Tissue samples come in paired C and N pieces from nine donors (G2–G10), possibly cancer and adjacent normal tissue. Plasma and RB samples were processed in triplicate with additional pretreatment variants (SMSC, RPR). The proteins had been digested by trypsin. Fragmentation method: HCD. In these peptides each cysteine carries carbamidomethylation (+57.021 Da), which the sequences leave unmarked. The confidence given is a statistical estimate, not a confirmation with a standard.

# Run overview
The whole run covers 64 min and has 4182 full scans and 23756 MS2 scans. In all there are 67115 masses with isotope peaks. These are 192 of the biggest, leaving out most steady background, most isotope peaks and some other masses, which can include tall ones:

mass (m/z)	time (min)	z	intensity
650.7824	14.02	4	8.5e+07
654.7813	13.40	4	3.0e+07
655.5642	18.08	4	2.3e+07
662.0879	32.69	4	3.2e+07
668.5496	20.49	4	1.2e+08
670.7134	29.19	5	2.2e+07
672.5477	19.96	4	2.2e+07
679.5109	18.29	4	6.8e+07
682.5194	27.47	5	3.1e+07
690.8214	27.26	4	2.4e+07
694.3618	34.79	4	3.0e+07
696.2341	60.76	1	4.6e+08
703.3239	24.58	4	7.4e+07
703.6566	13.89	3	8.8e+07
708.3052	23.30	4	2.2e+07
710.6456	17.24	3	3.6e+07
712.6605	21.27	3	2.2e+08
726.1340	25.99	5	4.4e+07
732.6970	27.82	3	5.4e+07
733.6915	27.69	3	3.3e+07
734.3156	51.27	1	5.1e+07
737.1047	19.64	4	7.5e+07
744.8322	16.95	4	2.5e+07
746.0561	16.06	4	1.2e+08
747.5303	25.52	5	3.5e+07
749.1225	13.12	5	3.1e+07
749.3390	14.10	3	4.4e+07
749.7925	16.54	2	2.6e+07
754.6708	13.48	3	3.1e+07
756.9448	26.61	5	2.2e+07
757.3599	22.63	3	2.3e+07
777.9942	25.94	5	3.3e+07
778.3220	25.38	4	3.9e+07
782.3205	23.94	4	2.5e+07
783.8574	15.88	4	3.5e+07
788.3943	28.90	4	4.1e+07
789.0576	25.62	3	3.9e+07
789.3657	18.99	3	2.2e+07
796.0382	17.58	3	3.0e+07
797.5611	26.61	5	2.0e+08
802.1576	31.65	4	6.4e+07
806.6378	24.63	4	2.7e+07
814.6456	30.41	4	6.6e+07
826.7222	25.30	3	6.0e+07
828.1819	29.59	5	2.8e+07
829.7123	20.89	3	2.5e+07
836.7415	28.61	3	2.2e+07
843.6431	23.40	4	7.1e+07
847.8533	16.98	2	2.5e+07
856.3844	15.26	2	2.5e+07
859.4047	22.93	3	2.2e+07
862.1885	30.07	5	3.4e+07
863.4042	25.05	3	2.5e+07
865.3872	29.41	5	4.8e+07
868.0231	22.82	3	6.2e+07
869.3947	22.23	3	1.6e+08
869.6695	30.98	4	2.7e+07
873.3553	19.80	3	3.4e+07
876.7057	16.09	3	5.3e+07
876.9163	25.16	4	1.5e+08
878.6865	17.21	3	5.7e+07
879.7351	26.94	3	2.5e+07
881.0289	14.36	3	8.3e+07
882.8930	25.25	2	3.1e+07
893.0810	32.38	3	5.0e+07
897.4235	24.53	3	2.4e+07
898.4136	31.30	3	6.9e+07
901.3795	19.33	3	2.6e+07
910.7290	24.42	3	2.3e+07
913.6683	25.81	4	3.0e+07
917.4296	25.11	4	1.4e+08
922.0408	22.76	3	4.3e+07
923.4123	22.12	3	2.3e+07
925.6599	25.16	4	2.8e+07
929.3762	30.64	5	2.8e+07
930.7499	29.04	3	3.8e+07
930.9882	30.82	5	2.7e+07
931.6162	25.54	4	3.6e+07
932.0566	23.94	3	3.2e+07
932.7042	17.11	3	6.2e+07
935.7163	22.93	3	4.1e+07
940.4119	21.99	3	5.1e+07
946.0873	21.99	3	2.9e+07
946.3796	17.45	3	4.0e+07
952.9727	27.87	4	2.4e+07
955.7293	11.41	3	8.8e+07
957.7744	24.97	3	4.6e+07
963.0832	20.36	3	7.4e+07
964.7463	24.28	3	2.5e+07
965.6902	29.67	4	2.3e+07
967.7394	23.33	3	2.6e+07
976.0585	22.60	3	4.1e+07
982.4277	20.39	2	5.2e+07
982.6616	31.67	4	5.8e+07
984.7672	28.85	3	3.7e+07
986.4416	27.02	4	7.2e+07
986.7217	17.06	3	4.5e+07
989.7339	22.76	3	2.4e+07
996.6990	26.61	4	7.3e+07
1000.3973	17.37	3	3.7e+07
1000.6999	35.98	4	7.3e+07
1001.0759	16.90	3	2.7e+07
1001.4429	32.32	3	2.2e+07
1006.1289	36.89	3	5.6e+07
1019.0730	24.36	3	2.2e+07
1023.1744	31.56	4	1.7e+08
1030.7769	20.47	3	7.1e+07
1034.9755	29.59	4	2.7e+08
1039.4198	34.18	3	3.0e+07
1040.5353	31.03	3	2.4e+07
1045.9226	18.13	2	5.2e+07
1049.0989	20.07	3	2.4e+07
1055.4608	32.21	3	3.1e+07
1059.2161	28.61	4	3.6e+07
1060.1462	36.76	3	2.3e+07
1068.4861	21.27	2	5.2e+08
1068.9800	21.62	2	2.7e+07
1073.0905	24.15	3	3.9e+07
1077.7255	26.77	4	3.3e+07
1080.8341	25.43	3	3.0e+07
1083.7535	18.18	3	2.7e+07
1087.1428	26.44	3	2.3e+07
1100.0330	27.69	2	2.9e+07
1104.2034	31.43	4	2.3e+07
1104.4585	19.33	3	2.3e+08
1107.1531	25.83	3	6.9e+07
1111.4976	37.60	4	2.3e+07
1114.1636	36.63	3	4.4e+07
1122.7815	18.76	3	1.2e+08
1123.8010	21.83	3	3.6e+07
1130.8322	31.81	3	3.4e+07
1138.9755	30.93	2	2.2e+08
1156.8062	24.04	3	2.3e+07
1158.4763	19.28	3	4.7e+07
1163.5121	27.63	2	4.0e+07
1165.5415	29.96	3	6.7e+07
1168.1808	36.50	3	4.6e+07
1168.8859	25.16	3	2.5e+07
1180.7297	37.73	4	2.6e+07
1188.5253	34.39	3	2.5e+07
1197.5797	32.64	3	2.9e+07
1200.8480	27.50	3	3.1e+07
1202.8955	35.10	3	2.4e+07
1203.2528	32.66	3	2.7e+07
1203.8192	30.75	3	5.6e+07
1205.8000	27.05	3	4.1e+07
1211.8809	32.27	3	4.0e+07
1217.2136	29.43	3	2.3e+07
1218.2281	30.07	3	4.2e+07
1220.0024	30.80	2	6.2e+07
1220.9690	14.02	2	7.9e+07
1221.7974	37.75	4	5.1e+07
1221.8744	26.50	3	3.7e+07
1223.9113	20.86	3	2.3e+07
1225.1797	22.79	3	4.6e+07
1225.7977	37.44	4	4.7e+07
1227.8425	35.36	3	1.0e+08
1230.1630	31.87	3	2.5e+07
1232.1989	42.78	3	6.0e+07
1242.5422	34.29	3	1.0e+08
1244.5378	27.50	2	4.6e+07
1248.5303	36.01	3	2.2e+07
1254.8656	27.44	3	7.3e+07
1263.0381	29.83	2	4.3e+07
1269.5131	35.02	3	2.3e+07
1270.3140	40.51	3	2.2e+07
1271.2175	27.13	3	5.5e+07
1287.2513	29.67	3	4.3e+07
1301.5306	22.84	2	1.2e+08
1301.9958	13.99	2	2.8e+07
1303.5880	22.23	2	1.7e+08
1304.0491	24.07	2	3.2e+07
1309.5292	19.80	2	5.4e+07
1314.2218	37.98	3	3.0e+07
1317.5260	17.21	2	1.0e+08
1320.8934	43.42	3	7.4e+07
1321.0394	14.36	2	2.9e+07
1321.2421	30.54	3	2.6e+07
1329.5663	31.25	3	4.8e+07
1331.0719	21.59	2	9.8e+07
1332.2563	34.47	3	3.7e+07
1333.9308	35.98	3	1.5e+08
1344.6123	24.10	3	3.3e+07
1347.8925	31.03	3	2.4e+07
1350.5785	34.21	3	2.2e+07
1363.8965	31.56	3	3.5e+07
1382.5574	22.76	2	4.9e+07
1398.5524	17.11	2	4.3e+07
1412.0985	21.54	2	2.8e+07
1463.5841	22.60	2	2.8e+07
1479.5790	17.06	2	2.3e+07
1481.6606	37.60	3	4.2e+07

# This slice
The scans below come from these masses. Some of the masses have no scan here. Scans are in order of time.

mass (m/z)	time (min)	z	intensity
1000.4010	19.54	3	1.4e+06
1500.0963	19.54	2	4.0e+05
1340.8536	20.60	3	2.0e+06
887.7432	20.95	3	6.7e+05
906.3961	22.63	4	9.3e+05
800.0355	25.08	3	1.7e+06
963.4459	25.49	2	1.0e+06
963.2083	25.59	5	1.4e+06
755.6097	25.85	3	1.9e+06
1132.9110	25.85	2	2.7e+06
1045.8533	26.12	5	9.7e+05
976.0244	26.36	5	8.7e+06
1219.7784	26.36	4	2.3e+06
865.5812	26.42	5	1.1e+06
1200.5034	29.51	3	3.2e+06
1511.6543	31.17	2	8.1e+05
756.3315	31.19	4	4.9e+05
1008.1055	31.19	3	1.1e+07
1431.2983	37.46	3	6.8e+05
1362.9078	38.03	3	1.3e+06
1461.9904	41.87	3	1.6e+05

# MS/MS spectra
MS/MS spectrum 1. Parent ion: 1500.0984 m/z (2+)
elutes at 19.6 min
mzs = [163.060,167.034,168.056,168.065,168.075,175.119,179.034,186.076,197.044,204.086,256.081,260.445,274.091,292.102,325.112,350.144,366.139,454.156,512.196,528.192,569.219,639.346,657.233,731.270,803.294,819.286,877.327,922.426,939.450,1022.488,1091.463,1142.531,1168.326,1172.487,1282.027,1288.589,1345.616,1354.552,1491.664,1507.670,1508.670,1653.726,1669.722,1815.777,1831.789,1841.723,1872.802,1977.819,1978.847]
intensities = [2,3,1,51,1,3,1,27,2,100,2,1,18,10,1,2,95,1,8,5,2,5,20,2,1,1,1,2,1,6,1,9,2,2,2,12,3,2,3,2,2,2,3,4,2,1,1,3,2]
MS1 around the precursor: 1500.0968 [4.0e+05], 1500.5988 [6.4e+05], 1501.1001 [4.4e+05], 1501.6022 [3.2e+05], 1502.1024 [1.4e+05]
Putative peptide: AN[+2059.7349]DTSYIR
P(correct): 0.90
Identified fragments:
175.119 y1
639.346 y5
168.075 b2-H2O
168.065 ox HexNAc-2H2O
186.076 ox HexNAc-H2O
204.086 ox HexNAc
274.091 ox NeuAc-H2O
292.102 ox NeuAc
366.139 ox HexHexNAc
512.196 ox HexHexNAcFuc
528.192 ox Hex2HexNAc
657.233 ox HexHexNAcNeuAc
939.450 Y0
1142.531 Y1
1288.589 Y1+Fuc
1345.616 Y2
1491.664 Y2+Fuc
1507.670 Y3
1669.722 Y4
1831.789 Y5
1508.670 Y3 isotope

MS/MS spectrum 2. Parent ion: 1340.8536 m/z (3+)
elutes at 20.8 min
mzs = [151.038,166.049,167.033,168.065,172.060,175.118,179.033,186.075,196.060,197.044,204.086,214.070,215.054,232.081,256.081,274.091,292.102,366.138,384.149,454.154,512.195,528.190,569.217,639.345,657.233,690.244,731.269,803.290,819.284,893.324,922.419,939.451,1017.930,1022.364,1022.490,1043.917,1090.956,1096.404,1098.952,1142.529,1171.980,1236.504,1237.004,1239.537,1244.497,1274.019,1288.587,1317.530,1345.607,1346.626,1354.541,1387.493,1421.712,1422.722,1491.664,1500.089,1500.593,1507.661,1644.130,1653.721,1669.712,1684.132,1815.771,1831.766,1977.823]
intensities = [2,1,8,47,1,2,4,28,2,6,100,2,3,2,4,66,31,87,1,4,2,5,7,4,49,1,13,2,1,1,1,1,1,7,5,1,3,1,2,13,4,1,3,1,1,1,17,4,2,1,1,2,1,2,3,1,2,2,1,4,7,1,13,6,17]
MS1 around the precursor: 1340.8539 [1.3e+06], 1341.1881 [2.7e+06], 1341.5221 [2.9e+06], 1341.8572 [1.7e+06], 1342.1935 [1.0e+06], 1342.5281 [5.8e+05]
Putative peptide: AN[+3081.0947]DTSYIR
P(correct): 0.90
Identified fragments:
175.118 y1
639.345 y5
384.149 b4-H2O
168.065 ox HexNAc-2H2O
186.075 ox HexNAc-H2O
204.086 ox HexNAc
274.091 ox NeuAc-H2O
292.102 ox NeuAc
366.138 ox HexHexNAc
512.195 ox HexHexNAcFuc
528.190 ox Hex2HexNAc
657.233 ox HexHexNAcNeuAc
939.451 Y0
1142.529 Y1
1288.587 Y1+Fuc
1345.607 Y2
1491.664 Y2+Fuc
1507.661 Y3
1669.712 Y4
1831.766 Y5

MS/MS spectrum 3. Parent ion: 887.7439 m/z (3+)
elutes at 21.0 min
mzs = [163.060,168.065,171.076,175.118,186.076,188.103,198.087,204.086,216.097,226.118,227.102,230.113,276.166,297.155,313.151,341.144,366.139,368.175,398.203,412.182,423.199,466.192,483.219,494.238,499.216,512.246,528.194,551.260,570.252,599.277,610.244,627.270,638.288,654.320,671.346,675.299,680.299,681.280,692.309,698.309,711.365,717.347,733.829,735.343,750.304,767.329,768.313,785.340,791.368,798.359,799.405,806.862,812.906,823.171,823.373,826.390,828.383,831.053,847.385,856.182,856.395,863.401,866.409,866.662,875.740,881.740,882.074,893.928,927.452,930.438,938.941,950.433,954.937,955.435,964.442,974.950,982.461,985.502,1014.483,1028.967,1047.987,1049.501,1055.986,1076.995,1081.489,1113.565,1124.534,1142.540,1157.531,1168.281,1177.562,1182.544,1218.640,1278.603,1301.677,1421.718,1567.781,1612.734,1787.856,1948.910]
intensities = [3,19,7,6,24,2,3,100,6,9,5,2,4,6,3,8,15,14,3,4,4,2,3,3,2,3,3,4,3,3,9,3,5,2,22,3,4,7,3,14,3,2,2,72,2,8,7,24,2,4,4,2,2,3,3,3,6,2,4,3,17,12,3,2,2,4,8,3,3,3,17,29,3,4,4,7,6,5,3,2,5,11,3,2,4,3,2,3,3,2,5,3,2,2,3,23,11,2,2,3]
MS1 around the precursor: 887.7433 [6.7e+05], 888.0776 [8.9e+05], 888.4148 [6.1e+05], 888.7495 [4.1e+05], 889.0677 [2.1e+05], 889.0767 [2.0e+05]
Putative peptide: QSPENAASPQATNSTQVSQPSGAM[+15.9949]TR
P(correct): 0.99
Identified fragments:
175.118 y1
276.166 y2
423.199 y3
494.238 y4
551.260 y5
638.288 y6
735.343 y7
368.175 y7^2
863.401 y8
950.433 y9
1049.501 y10
1177.562 y11
1278.603 y12
826.390 y16^2
938.941 y18^2
982.461 y19^2
216.097 b2
313.151 b3
627.270 b6
698.309 b7
785.340 b8
1081.489 b11
1182.544 b12
671.346 y7-CH4SO
799.405 y8-CH4SO
985.502 y10-CH4SO
1113.565 y11-CH4SO
930.438 y18-NH3^2
198.087 b2-H2O
610.244 b6-NH3
680.299 b7-H2O
681.280 b7-NH3
767.329 b8-H2O
768.313 b8-NH3
188.103 a2
599.277 a6
866.409 p-CH4SO^3
881.740 p-H2O^3
882.074 p-NH3^3
226.118 internal PQ
227.102 internal PE
230.113 internal TQ
297.155 internal PQA
341.144 internal PEN
398.203 internal PQAT
412.182 internal PENA
483.219 internal PENAA
512.246 internal PQATN
570.252 internal PENAAS

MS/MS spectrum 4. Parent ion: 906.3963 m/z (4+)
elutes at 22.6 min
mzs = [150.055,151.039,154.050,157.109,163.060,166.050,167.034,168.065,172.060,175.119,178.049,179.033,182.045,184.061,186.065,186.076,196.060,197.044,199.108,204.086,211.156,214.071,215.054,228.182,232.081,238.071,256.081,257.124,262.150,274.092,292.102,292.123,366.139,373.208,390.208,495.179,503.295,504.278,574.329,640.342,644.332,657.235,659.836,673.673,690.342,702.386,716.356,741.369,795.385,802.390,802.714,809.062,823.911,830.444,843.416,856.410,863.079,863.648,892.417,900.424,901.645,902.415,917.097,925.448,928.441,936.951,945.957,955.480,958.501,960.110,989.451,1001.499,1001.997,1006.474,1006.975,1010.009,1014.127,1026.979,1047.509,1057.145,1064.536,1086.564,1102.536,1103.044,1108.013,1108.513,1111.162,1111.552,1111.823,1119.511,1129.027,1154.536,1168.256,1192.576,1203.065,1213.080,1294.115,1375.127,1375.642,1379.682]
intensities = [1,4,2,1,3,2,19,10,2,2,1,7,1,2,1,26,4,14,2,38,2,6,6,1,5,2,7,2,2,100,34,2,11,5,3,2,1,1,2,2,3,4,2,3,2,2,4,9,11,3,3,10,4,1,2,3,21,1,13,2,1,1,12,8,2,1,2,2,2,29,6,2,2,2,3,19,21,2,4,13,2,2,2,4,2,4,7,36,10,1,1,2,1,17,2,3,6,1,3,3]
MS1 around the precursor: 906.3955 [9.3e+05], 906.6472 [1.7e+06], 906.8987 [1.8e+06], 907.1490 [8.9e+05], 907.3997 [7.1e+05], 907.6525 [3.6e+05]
Putative peptide: no confident match

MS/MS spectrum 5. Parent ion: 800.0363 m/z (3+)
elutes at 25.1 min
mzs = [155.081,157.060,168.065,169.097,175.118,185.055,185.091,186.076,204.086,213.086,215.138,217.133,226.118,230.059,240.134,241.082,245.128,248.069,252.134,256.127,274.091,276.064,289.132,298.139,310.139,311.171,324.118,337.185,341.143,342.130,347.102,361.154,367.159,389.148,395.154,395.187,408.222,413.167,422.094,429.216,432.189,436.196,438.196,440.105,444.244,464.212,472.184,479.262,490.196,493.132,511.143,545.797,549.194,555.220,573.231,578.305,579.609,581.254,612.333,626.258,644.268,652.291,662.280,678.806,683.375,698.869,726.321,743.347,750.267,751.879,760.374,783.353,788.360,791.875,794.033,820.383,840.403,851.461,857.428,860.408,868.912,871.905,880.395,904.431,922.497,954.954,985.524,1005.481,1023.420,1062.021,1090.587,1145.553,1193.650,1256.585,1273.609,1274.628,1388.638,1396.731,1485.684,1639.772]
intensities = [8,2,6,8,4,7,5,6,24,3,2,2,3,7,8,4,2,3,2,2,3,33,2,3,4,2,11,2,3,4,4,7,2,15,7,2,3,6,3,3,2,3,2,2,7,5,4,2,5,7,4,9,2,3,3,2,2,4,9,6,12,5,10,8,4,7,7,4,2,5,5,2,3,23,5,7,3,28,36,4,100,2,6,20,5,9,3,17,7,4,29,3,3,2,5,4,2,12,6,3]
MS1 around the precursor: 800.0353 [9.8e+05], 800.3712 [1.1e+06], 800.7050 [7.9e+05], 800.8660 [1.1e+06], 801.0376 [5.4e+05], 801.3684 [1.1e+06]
Putative peptide: CDITTAPGPPDQCKPPQVTCR
P(correct): 0.99
Identified fragments:
175.118 y1
436.196 y3
760.374 y6
857.428 y7
429.216 y7^2
985.524 y8
1145.553 y9
1273.609 y10
1388.638 y11
1485.684 y12
743.347 y12^2
791.875 y13^2
1639.772 y14
820.383 y14^2
868.912 y15^2
904.431 y16^2
954.954 y17^2
1005.481 y18^2
1062.021 y19^2
276.064 b2
389.148 b3
490.196 b4
662.280 b6
840.403 y7-NH3
1256.585 y10-NH3
472.184 b4-H2O
573.231 b5-H2O
644.268 b6-H2O
248.069 a2
361.154 a3
794.033 p-H2O^3
155.081 internal PG
169.097 internal AP
185.091 internal PD-CO
213.086 internal PD
215.138 internal IT
226.118 internal PQ
252.134 internal PGP
289.132 internal CK
310.139 internal PPD
341.143 internal PDQ
367.159 internal GPPD
438.196 internal PPDQ
464.212 internal PGPPD
726.321 internal PPDQCK

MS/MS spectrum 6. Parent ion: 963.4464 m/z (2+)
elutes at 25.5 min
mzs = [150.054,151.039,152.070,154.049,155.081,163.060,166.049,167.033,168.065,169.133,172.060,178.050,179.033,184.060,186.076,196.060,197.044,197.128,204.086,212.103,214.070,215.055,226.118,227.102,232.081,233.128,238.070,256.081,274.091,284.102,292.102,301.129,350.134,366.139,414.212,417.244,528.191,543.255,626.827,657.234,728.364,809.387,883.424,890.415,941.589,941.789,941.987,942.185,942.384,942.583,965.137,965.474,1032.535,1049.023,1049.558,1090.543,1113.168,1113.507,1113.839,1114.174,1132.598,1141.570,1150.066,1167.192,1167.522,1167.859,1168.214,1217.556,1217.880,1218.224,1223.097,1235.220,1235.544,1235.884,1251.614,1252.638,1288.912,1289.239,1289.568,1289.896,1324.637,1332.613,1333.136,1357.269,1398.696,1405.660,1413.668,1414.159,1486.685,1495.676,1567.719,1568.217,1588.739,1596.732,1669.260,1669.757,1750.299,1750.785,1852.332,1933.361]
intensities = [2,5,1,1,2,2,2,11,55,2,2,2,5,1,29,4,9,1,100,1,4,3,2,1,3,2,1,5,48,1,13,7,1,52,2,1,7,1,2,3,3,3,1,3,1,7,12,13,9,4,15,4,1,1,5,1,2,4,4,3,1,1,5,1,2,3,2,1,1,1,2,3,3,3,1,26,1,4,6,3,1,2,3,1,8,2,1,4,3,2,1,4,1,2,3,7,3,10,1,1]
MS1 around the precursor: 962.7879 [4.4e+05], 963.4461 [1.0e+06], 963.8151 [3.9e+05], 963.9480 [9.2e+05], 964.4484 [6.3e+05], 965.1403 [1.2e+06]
Putative peptide: no peptide assigned

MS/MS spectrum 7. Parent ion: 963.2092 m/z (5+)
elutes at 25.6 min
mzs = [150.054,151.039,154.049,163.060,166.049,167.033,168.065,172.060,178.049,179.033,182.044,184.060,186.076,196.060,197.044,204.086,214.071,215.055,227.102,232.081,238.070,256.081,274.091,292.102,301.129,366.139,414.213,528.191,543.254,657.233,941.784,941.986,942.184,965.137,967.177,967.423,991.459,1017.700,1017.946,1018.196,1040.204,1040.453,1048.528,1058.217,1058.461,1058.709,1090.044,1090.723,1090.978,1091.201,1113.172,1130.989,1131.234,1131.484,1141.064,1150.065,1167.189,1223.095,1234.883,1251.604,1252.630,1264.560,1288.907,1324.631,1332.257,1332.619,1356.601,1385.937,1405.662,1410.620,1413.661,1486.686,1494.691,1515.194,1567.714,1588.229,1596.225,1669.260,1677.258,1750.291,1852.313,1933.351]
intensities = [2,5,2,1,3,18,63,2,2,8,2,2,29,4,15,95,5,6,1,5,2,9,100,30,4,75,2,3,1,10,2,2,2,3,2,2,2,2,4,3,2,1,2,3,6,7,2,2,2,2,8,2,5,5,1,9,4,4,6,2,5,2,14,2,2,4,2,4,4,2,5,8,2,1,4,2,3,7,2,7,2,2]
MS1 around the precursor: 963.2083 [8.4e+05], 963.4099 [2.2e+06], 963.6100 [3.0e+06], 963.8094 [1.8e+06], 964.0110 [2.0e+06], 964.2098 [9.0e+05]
Putative peptide: none found

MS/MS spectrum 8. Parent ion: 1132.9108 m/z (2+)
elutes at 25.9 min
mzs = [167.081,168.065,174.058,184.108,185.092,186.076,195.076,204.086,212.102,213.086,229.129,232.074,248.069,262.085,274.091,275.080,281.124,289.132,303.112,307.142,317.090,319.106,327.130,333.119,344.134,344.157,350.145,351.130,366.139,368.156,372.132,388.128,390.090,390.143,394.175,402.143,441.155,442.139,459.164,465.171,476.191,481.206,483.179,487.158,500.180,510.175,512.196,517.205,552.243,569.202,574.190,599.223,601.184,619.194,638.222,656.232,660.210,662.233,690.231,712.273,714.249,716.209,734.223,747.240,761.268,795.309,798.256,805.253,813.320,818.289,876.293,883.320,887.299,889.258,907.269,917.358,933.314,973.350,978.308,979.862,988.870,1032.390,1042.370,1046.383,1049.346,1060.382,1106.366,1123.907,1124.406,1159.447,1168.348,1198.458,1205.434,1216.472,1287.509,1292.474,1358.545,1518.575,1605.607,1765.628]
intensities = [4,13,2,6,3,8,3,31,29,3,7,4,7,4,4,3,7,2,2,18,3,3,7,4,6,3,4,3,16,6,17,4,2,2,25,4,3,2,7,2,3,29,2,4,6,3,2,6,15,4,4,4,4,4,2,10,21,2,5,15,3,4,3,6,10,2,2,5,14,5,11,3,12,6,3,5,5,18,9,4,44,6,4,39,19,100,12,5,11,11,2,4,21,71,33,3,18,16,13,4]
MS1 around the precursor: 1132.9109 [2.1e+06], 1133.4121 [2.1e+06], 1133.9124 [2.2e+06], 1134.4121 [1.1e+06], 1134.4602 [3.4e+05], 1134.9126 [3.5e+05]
Putative peptide: [+42.0106]-MDPNCSCAAGVSCTCASSCK
P(correct): 0.99
Identified fragments:
307.142 y2
394.175 y3
481.206 y4
552.243 y5
712.273 y6
813.320 y7
973.350 y8
1060.382 y9
1159.447 y10
1216.472 y11
1287.509 y12
1358.545 y13
1518.575 y14
1605.607 y15
1765.628 y16
883.320 y16^2
988.870 y18^2
1046.383 y19^2
174.058 b1
500.180 b4
660.210 b5
747.240 b6
907.269 b7
978.308 b8
1049.346 b9
1106.366 b10
1205.434 b11
1292.474 b12
289.132 y2-H2O
795.309 y7-H2O
1042.370 y9-H2O
1198.458 y11-H2O
979.862 y18-H2O^2
889.258 b7-H2O
1123.907 p-H2O^2
184.108 internal PN-CO
185.092 internal DP-CO
212.102 internal PN
213.086 internal DP
232.074 internal CA
248.069 internal CS
262.085 internal CT
275.080 internal NC
303.112 internal CAA
319.106 internal SCA
327.130 internal DPN
333.119 internal TCA
372.132 internal PNC
390.143 internal SCAA
459.164 internal PNCS
487.158 internal DPNC
619.194 internal PNCSC
690.231 internal PNCSCA
1124.406 p-H2O^2 isotope

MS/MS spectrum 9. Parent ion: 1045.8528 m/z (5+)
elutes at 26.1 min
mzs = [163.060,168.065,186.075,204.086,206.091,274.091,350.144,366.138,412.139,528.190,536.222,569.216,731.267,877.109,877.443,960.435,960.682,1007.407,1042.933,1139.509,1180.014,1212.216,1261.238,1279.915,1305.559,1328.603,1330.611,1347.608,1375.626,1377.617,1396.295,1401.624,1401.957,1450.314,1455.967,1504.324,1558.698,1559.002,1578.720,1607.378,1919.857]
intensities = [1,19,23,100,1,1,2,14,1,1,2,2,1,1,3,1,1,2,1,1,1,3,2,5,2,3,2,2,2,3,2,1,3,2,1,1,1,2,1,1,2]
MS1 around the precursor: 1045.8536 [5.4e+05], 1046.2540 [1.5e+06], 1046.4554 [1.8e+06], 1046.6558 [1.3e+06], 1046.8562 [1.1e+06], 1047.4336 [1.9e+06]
Putative peptide: unassigned

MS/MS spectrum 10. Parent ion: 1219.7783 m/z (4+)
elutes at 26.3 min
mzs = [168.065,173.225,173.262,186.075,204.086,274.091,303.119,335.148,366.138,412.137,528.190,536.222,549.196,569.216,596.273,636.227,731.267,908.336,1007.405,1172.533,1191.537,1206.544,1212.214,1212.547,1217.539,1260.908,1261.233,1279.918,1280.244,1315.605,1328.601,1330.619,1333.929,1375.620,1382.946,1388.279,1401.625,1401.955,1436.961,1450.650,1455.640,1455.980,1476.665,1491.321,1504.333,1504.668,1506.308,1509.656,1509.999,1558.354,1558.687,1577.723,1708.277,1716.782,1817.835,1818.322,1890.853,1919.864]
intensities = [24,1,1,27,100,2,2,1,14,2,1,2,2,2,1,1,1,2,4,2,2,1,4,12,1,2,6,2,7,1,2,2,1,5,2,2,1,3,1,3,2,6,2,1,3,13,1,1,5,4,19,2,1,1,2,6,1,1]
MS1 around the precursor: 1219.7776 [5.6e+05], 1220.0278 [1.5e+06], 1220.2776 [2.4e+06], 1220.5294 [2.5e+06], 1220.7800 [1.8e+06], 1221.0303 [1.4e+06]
Putative peptide: NCHHSGSQVPLIHCNLTTPSPQNISNCR, glycosylated (about 1648 Da of glycan, composition uncertain)
P(correct): 0.90
Identified fragments:
335.148 y2
536.222 y4
1172.533 y10
412.137 b3
549.196 b4
636.227 b5
908.336 b8
1007.405 b9
1217.539 b11
1330.619 b12
1450.650 b13-NH3
168.065 ox HexNAc-2H2O
186.075 ox HexNAc-H2O
204.086 ox HexNAc
366.138 ox HexHexNAc
528.190 ox Hex2HexNAc
1212.214 Y2^3
1260.908 Y2+Fuc^3
1890.853 Y2+Fuc^2
1212.547 Y2^3 isotope
1261.233 Y2+Fuc^3 isotope

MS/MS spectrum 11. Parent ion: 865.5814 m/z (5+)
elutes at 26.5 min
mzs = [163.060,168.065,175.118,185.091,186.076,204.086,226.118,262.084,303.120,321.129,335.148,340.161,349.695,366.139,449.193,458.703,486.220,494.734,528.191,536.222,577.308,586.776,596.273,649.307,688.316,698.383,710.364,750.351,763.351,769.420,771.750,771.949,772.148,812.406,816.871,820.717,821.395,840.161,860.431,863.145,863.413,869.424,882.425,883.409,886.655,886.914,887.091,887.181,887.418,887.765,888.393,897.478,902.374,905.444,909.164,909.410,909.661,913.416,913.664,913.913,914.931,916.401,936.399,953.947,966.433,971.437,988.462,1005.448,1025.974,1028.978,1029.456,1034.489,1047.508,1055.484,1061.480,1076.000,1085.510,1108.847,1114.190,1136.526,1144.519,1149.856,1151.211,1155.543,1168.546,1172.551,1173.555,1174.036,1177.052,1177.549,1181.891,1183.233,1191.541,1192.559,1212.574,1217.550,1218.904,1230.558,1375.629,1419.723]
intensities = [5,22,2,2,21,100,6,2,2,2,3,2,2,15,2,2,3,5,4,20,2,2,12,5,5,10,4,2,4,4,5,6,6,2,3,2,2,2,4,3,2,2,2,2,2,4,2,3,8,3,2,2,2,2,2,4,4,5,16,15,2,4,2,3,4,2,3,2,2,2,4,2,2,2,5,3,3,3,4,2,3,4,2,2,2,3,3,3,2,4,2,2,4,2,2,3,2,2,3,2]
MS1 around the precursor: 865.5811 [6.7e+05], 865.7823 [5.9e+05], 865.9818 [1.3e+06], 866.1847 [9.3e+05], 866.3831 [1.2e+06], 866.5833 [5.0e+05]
Putative peptide: NCHHSGSQVPLIHCNLTTPSPQNISNCR and an N-glycan of composition HexNAc3Hex3 (+1095.397 Da), position not fixed by the fragments
P(correct): 0.90
Identified fragments:
175.118 y1
335.148 y2
449.193 y3
536.222 y4
649.307 y5
763.351 y6
988.462 y8
494.734 y8^2
1172.551 y10
586.776 y10^2
1217.550 b11
1028.978 b18^2
971.437 y8-NH3
486.220 y8-NH3^2
168.065 ox HexNAc-2H2O
186.076 ox HexNAc-H2O
204.086 ox HexNAc
366.139 ox HexHexNAc
528.191 ox Hex2HexNAc
909.410 Y2^4
1144.519 Y1^3
185.091 internal PS
226.118 internal PQ
340.161 internal PQN
909.661 Y2^4 isotope
1173.555 y10 isotope

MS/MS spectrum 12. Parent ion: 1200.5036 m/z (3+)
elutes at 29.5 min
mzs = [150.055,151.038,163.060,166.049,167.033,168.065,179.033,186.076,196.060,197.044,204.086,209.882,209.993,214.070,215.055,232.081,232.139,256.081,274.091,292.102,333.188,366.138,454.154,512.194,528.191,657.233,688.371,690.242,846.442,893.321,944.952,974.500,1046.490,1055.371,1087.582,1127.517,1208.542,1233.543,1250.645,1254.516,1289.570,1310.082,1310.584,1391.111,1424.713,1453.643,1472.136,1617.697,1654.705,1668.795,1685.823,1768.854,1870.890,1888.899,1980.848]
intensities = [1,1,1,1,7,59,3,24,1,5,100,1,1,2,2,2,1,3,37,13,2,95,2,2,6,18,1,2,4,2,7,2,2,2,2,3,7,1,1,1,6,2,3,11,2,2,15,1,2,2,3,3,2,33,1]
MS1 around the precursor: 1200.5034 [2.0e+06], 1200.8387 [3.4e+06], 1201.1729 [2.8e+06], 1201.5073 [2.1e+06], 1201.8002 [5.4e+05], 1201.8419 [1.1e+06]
Putative peptide: FNSSYLQGTNQITGR carrying about 1914 Da of N-glycan of unsettled composition
P(correct): 0.90
Identified fragments:
232.139 y2
333.188 y3
688.371 y6
846.442 y8
974.500 y9
1087.582 y10
1250.645 y11
1424.713 y13
168.065 ox HexNAc-2H2O
186.076 ox HexNAc-H2O
204.086 ox HexNAc
274.091 ox NeuAc-H2O
292.102 ox NeuAc
366.138 ox HexHexNAc
528.191 ox Hex2HexNAc
657.233 ox HexHexNAcNeuAc
944.952 Y1^2
1046.490 Y2^2
1127.517 Y3^2
1208.542 Y4^2
1289.570 Y5^2
1685.823 Y0
1888.899 Y1

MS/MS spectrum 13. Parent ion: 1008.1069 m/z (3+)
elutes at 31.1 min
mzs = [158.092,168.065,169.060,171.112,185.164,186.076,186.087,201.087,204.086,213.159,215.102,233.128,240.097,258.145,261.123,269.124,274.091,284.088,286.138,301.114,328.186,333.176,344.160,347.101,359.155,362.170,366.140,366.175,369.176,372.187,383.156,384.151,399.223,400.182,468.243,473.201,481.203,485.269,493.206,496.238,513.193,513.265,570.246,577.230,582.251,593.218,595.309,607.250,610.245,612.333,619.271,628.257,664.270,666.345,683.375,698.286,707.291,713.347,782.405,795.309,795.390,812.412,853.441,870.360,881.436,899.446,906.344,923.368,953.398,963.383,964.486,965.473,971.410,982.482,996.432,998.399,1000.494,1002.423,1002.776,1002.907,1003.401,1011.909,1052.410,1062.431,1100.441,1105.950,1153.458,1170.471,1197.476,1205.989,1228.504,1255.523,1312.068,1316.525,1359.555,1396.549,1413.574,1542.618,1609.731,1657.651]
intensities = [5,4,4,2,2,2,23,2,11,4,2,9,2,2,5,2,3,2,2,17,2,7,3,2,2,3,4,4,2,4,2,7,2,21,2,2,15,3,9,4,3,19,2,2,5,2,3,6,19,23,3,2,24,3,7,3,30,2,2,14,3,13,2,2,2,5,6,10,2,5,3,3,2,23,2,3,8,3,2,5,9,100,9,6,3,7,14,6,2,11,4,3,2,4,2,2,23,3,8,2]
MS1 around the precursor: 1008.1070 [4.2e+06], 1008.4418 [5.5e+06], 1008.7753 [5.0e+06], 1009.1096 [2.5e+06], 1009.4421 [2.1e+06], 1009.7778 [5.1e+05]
Putative peptide: NADVLVAESTPPGNDEPYTEQMGNCGEK
P(correct): 0.99
Identified fragments:
333.176 y3
493.206 y4
607.250 y5
664.270 y6
795.309 y7
923.368 y8
1052.410 y9
1153.458 y10
577.230 y10^2
1316.525 y11
1413.574 y12
707.291 y12^2
1542.618 y13
1657.651 y14
963.383 y17^2
1011.909 y18^2
1062.431 y19^2
1105.950 y20^2
1170.471 y21^2
1205.989 y22^2
1255.523 y23^2
1312.068 y24^2
186.087 b2
301.114 b3
400.182 b4
513.265 b5
612.333 b6
683.375 b7
812.412 b8
899.446 b9
1000.494 b10
1609.731 b16
258.145 y2-H2O
906.344 y8-NH3
1396.549 y12-NH3
698.286 y12-H2O^2
1002.907 y18-H2O^2
1003.401 y18-NH3^2
1197.476 y22-NH3^2
169.060 b2-NH3
284.088 b3-NH3
383.156 b4-NH3
496.238 b5-NH3
595.309 b6-NH3
666.345 b7-NH3
795.390 b8-NH3
881.436 b9-H2O
982.482 b10-H2O
158.092 a2
372.187 a4
485.269 a5
1002.423 p-NH3^3
171.112 internal VA
185.164 internal VL-CO
201.087 internal AE
213.159 internal VL
215.102 internal DV
233.128 internal PY-CO
261.123 internal PY
269.124 internal PGN
286.138 internal ADV
328.186 internal DVL
344.160 internal PYT-H2O
347.101 internal CGE
359.155 internal TEQ
362.170 internal PYT
366.175 internal PPGN
384.151 internal PGND
399.223 internal ADVL
481.203 internal PPGND
513.193 internal PGNDE
610.245 internal PPGNDE
619.271 internal PYTEQ

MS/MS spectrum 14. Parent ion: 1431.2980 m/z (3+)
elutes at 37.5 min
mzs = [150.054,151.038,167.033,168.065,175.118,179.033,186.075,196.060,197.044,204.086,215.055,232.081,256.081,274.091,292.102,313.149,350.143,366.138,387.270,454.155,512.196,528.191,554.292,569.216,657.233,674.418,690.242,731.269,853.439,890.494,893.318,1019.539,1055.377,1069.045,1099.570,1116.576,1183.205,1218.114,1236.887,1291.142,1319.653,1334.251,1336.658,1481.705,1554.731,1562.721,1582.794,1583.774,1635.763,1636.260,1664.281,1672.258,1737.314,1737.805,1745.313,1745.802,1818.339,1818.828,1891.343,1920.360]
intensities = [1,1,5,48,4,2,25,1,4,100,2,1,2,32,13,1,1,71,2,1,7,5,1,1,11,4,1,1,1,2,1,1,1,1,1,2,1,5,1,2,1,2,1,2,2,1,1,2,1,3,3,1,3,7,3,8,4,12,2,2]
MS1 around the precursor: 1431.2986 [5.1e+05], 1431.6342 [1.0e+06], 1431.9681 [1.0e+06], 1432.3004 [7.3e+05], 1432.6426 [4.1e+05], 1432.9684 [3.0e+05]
Putative peptide: LDAPTNLQFVN[+2059.7349]ETDSTVLVR
P(correct): 0.90
Identified fragments:
175.118 y1
387.270 y3
674.418 y6
890.494 y8
1019.539 y9
853.439 b8
1099.570 b10
168.065 ox HexNAc-2H2O
186.075 ox HexNAc-H2O
204.086 ox HexNAc
274.091 ox NeuAc-H2O
292.102 ox NeuAc
366.138 ox HexHexNAc
512.196 ox HexHexNAcFuc
528.191 ox Hex2HexNAc
657.233 ox HexHexNAcNeuAc
1116.576 Y0^2
1218.114 Y1^2
1291.142 Y1+Fuc^2
1319.653 Y2^2
1481.705 Y4^2
1562.721 Y5^2
313.149 internal PTN
554.292 internal PTNLQ

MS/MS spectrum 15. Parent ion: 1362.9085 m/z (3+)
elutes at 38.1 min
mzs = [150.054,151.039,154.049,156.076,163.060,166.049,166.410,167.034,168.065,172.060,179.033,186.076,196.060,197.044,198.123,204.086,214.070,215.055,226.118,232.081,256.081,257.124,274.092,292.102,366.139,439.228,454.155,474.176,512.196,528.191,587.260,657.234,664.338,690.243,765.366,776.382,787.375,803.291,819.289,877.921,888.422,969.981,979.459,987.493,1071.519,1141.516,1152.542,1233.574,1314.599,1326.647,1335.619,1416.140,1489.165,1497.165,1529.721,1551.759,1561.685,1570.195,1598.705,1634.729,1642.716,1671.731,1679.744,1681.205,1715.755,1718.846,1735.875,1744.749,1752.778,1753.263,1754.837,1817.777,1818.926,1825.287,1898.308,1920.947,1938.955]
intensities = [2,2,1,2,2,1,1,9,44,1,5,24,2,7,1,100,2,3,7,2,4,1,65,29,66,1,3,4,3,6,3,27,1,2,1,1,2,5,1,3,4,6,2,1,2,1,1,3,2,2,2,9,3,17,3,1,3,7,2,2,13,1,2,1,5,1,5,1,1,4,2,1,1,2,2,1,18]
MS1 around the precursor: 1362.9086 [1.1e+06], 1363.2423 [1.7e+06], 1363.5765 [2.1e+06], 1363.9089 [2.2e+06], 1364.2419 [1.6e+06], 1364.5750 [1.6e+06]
Putative peptide: ALPQPQN[+2350.8304]VTSLLGCTH
P(correct): 0.90
Identified fragments:
156.076 y1
257.124 y2
474.176 y4
587.260 y5
787.375 y7
888.422 y8
987.493 y9
1326.647 y12
1551.759 y14
776.382 y14^2
168.065 ox HexNAc-2H2O
186.076 ox HexNAc-H2O
204.086 ox HexNAc
274.092 ox NeuAc-H2O
292.102 ox NeuAc
366.139 ox HexHexNAc
512.196 ox HexHexNAcFuc
528.191 ox Hex2HexNAc
657.234 ox HexHexNAcNeuAc
969.981 Y1^2
1071.519 Y2^2
1152.542 Y3^2
1233.574 Y4^2
1314.599 Y5^2
1735.875 Y0
1938.955 Y1
198.123 internal PQ-CO
226.118 internal PQ
439.228 internal PQNV
664.338 internal PQPQNV

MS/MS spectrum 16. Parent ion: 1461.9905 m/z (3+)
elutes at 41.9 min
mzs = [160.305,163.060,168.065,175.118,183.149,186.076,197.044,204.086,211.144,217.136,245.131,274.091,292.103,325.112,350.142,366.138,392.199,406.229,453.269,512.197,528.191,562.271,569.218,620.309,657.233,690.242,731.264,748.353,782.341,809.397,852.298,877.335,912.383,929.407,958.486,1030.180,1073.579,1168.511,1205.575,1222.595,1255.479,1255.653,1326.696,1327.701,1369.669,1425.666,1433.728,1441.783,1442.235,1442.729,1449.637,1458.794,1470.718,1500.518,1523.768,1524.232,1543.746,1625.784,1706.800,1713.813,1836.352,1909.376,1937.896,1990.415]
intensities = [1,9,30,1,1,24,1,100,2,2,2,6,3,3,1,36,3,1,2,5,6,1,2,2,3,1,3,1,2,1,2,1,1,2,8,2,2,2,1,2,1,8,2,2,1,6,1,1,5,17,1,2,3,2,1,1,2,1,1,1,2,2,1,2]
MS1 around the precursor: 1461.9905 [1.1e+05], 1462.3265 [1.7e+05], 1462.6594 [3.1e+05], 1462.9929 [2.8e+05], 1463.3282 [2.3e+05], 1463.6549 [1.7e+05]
Putative peptide: unknown

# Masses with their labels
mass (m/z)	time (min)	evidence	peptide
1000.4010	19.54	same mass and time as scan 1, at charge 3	AN[+2059.7349]DTSYIR
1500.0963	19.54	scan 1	AN[+2059.7349]DTSYIR
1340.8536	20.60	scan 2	AN[+3081.0947]DTSYIR
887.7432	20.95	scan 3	QSPENAASPQATNSTQVSQPSGAM[+15.9949]TR
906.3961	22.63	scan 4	not assigned
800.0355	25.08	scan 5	CDITTAPGPPDQCKPPQVTCR
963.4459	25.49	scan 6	not assigned
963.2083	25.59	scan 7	not assigned
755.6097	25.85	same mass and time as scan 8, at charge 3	[+42.0106]-MDPNCSCAAGVSCTCASSCK
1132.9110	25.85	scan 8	[+42.0106]-MDPNCSCAAGVSCTCASSCK
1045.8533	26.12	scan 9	not assigned
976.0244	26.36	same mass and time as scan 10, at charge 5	NCHHSGSQVPLIHCNLTTPSPQNISNCR, glycosylated (about 1648 Da of glycan, composition uncertain)
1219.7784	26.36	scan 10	NCHHSGSQVPLIHCNLTTPSPQNISNCR plus an N-glycan near 1648 Da; its composition is open
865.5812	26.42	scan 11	NCHHSGSQVPLIHCNLTTPSPQNISNCR + an N-glycan of composition HexNAc3Hex3 (+1095.397 Da) (site open)
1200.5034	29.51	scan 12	FNSSYLQGTNQITGR with an N-glycan of about 1914 Da, composition not settled
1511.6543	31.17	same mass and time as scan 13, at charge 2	NADVLVAESTPPGNDEPYTEQMGNCGEK
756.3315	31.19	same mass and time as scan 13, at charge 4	NADVLVAESTPPGNDEPYTEQMGNCGEK
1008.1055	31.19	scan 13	NADVLVAESTPPGNDEPYTEQMGNCGEK
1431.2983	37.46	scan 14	LDAPTNLQFVN[+2059.7349]ETDSTVLVR
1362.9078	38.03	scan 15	ALPQPQN[+2350.8304]VTSLLGCTH
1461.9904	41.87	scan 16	not assigned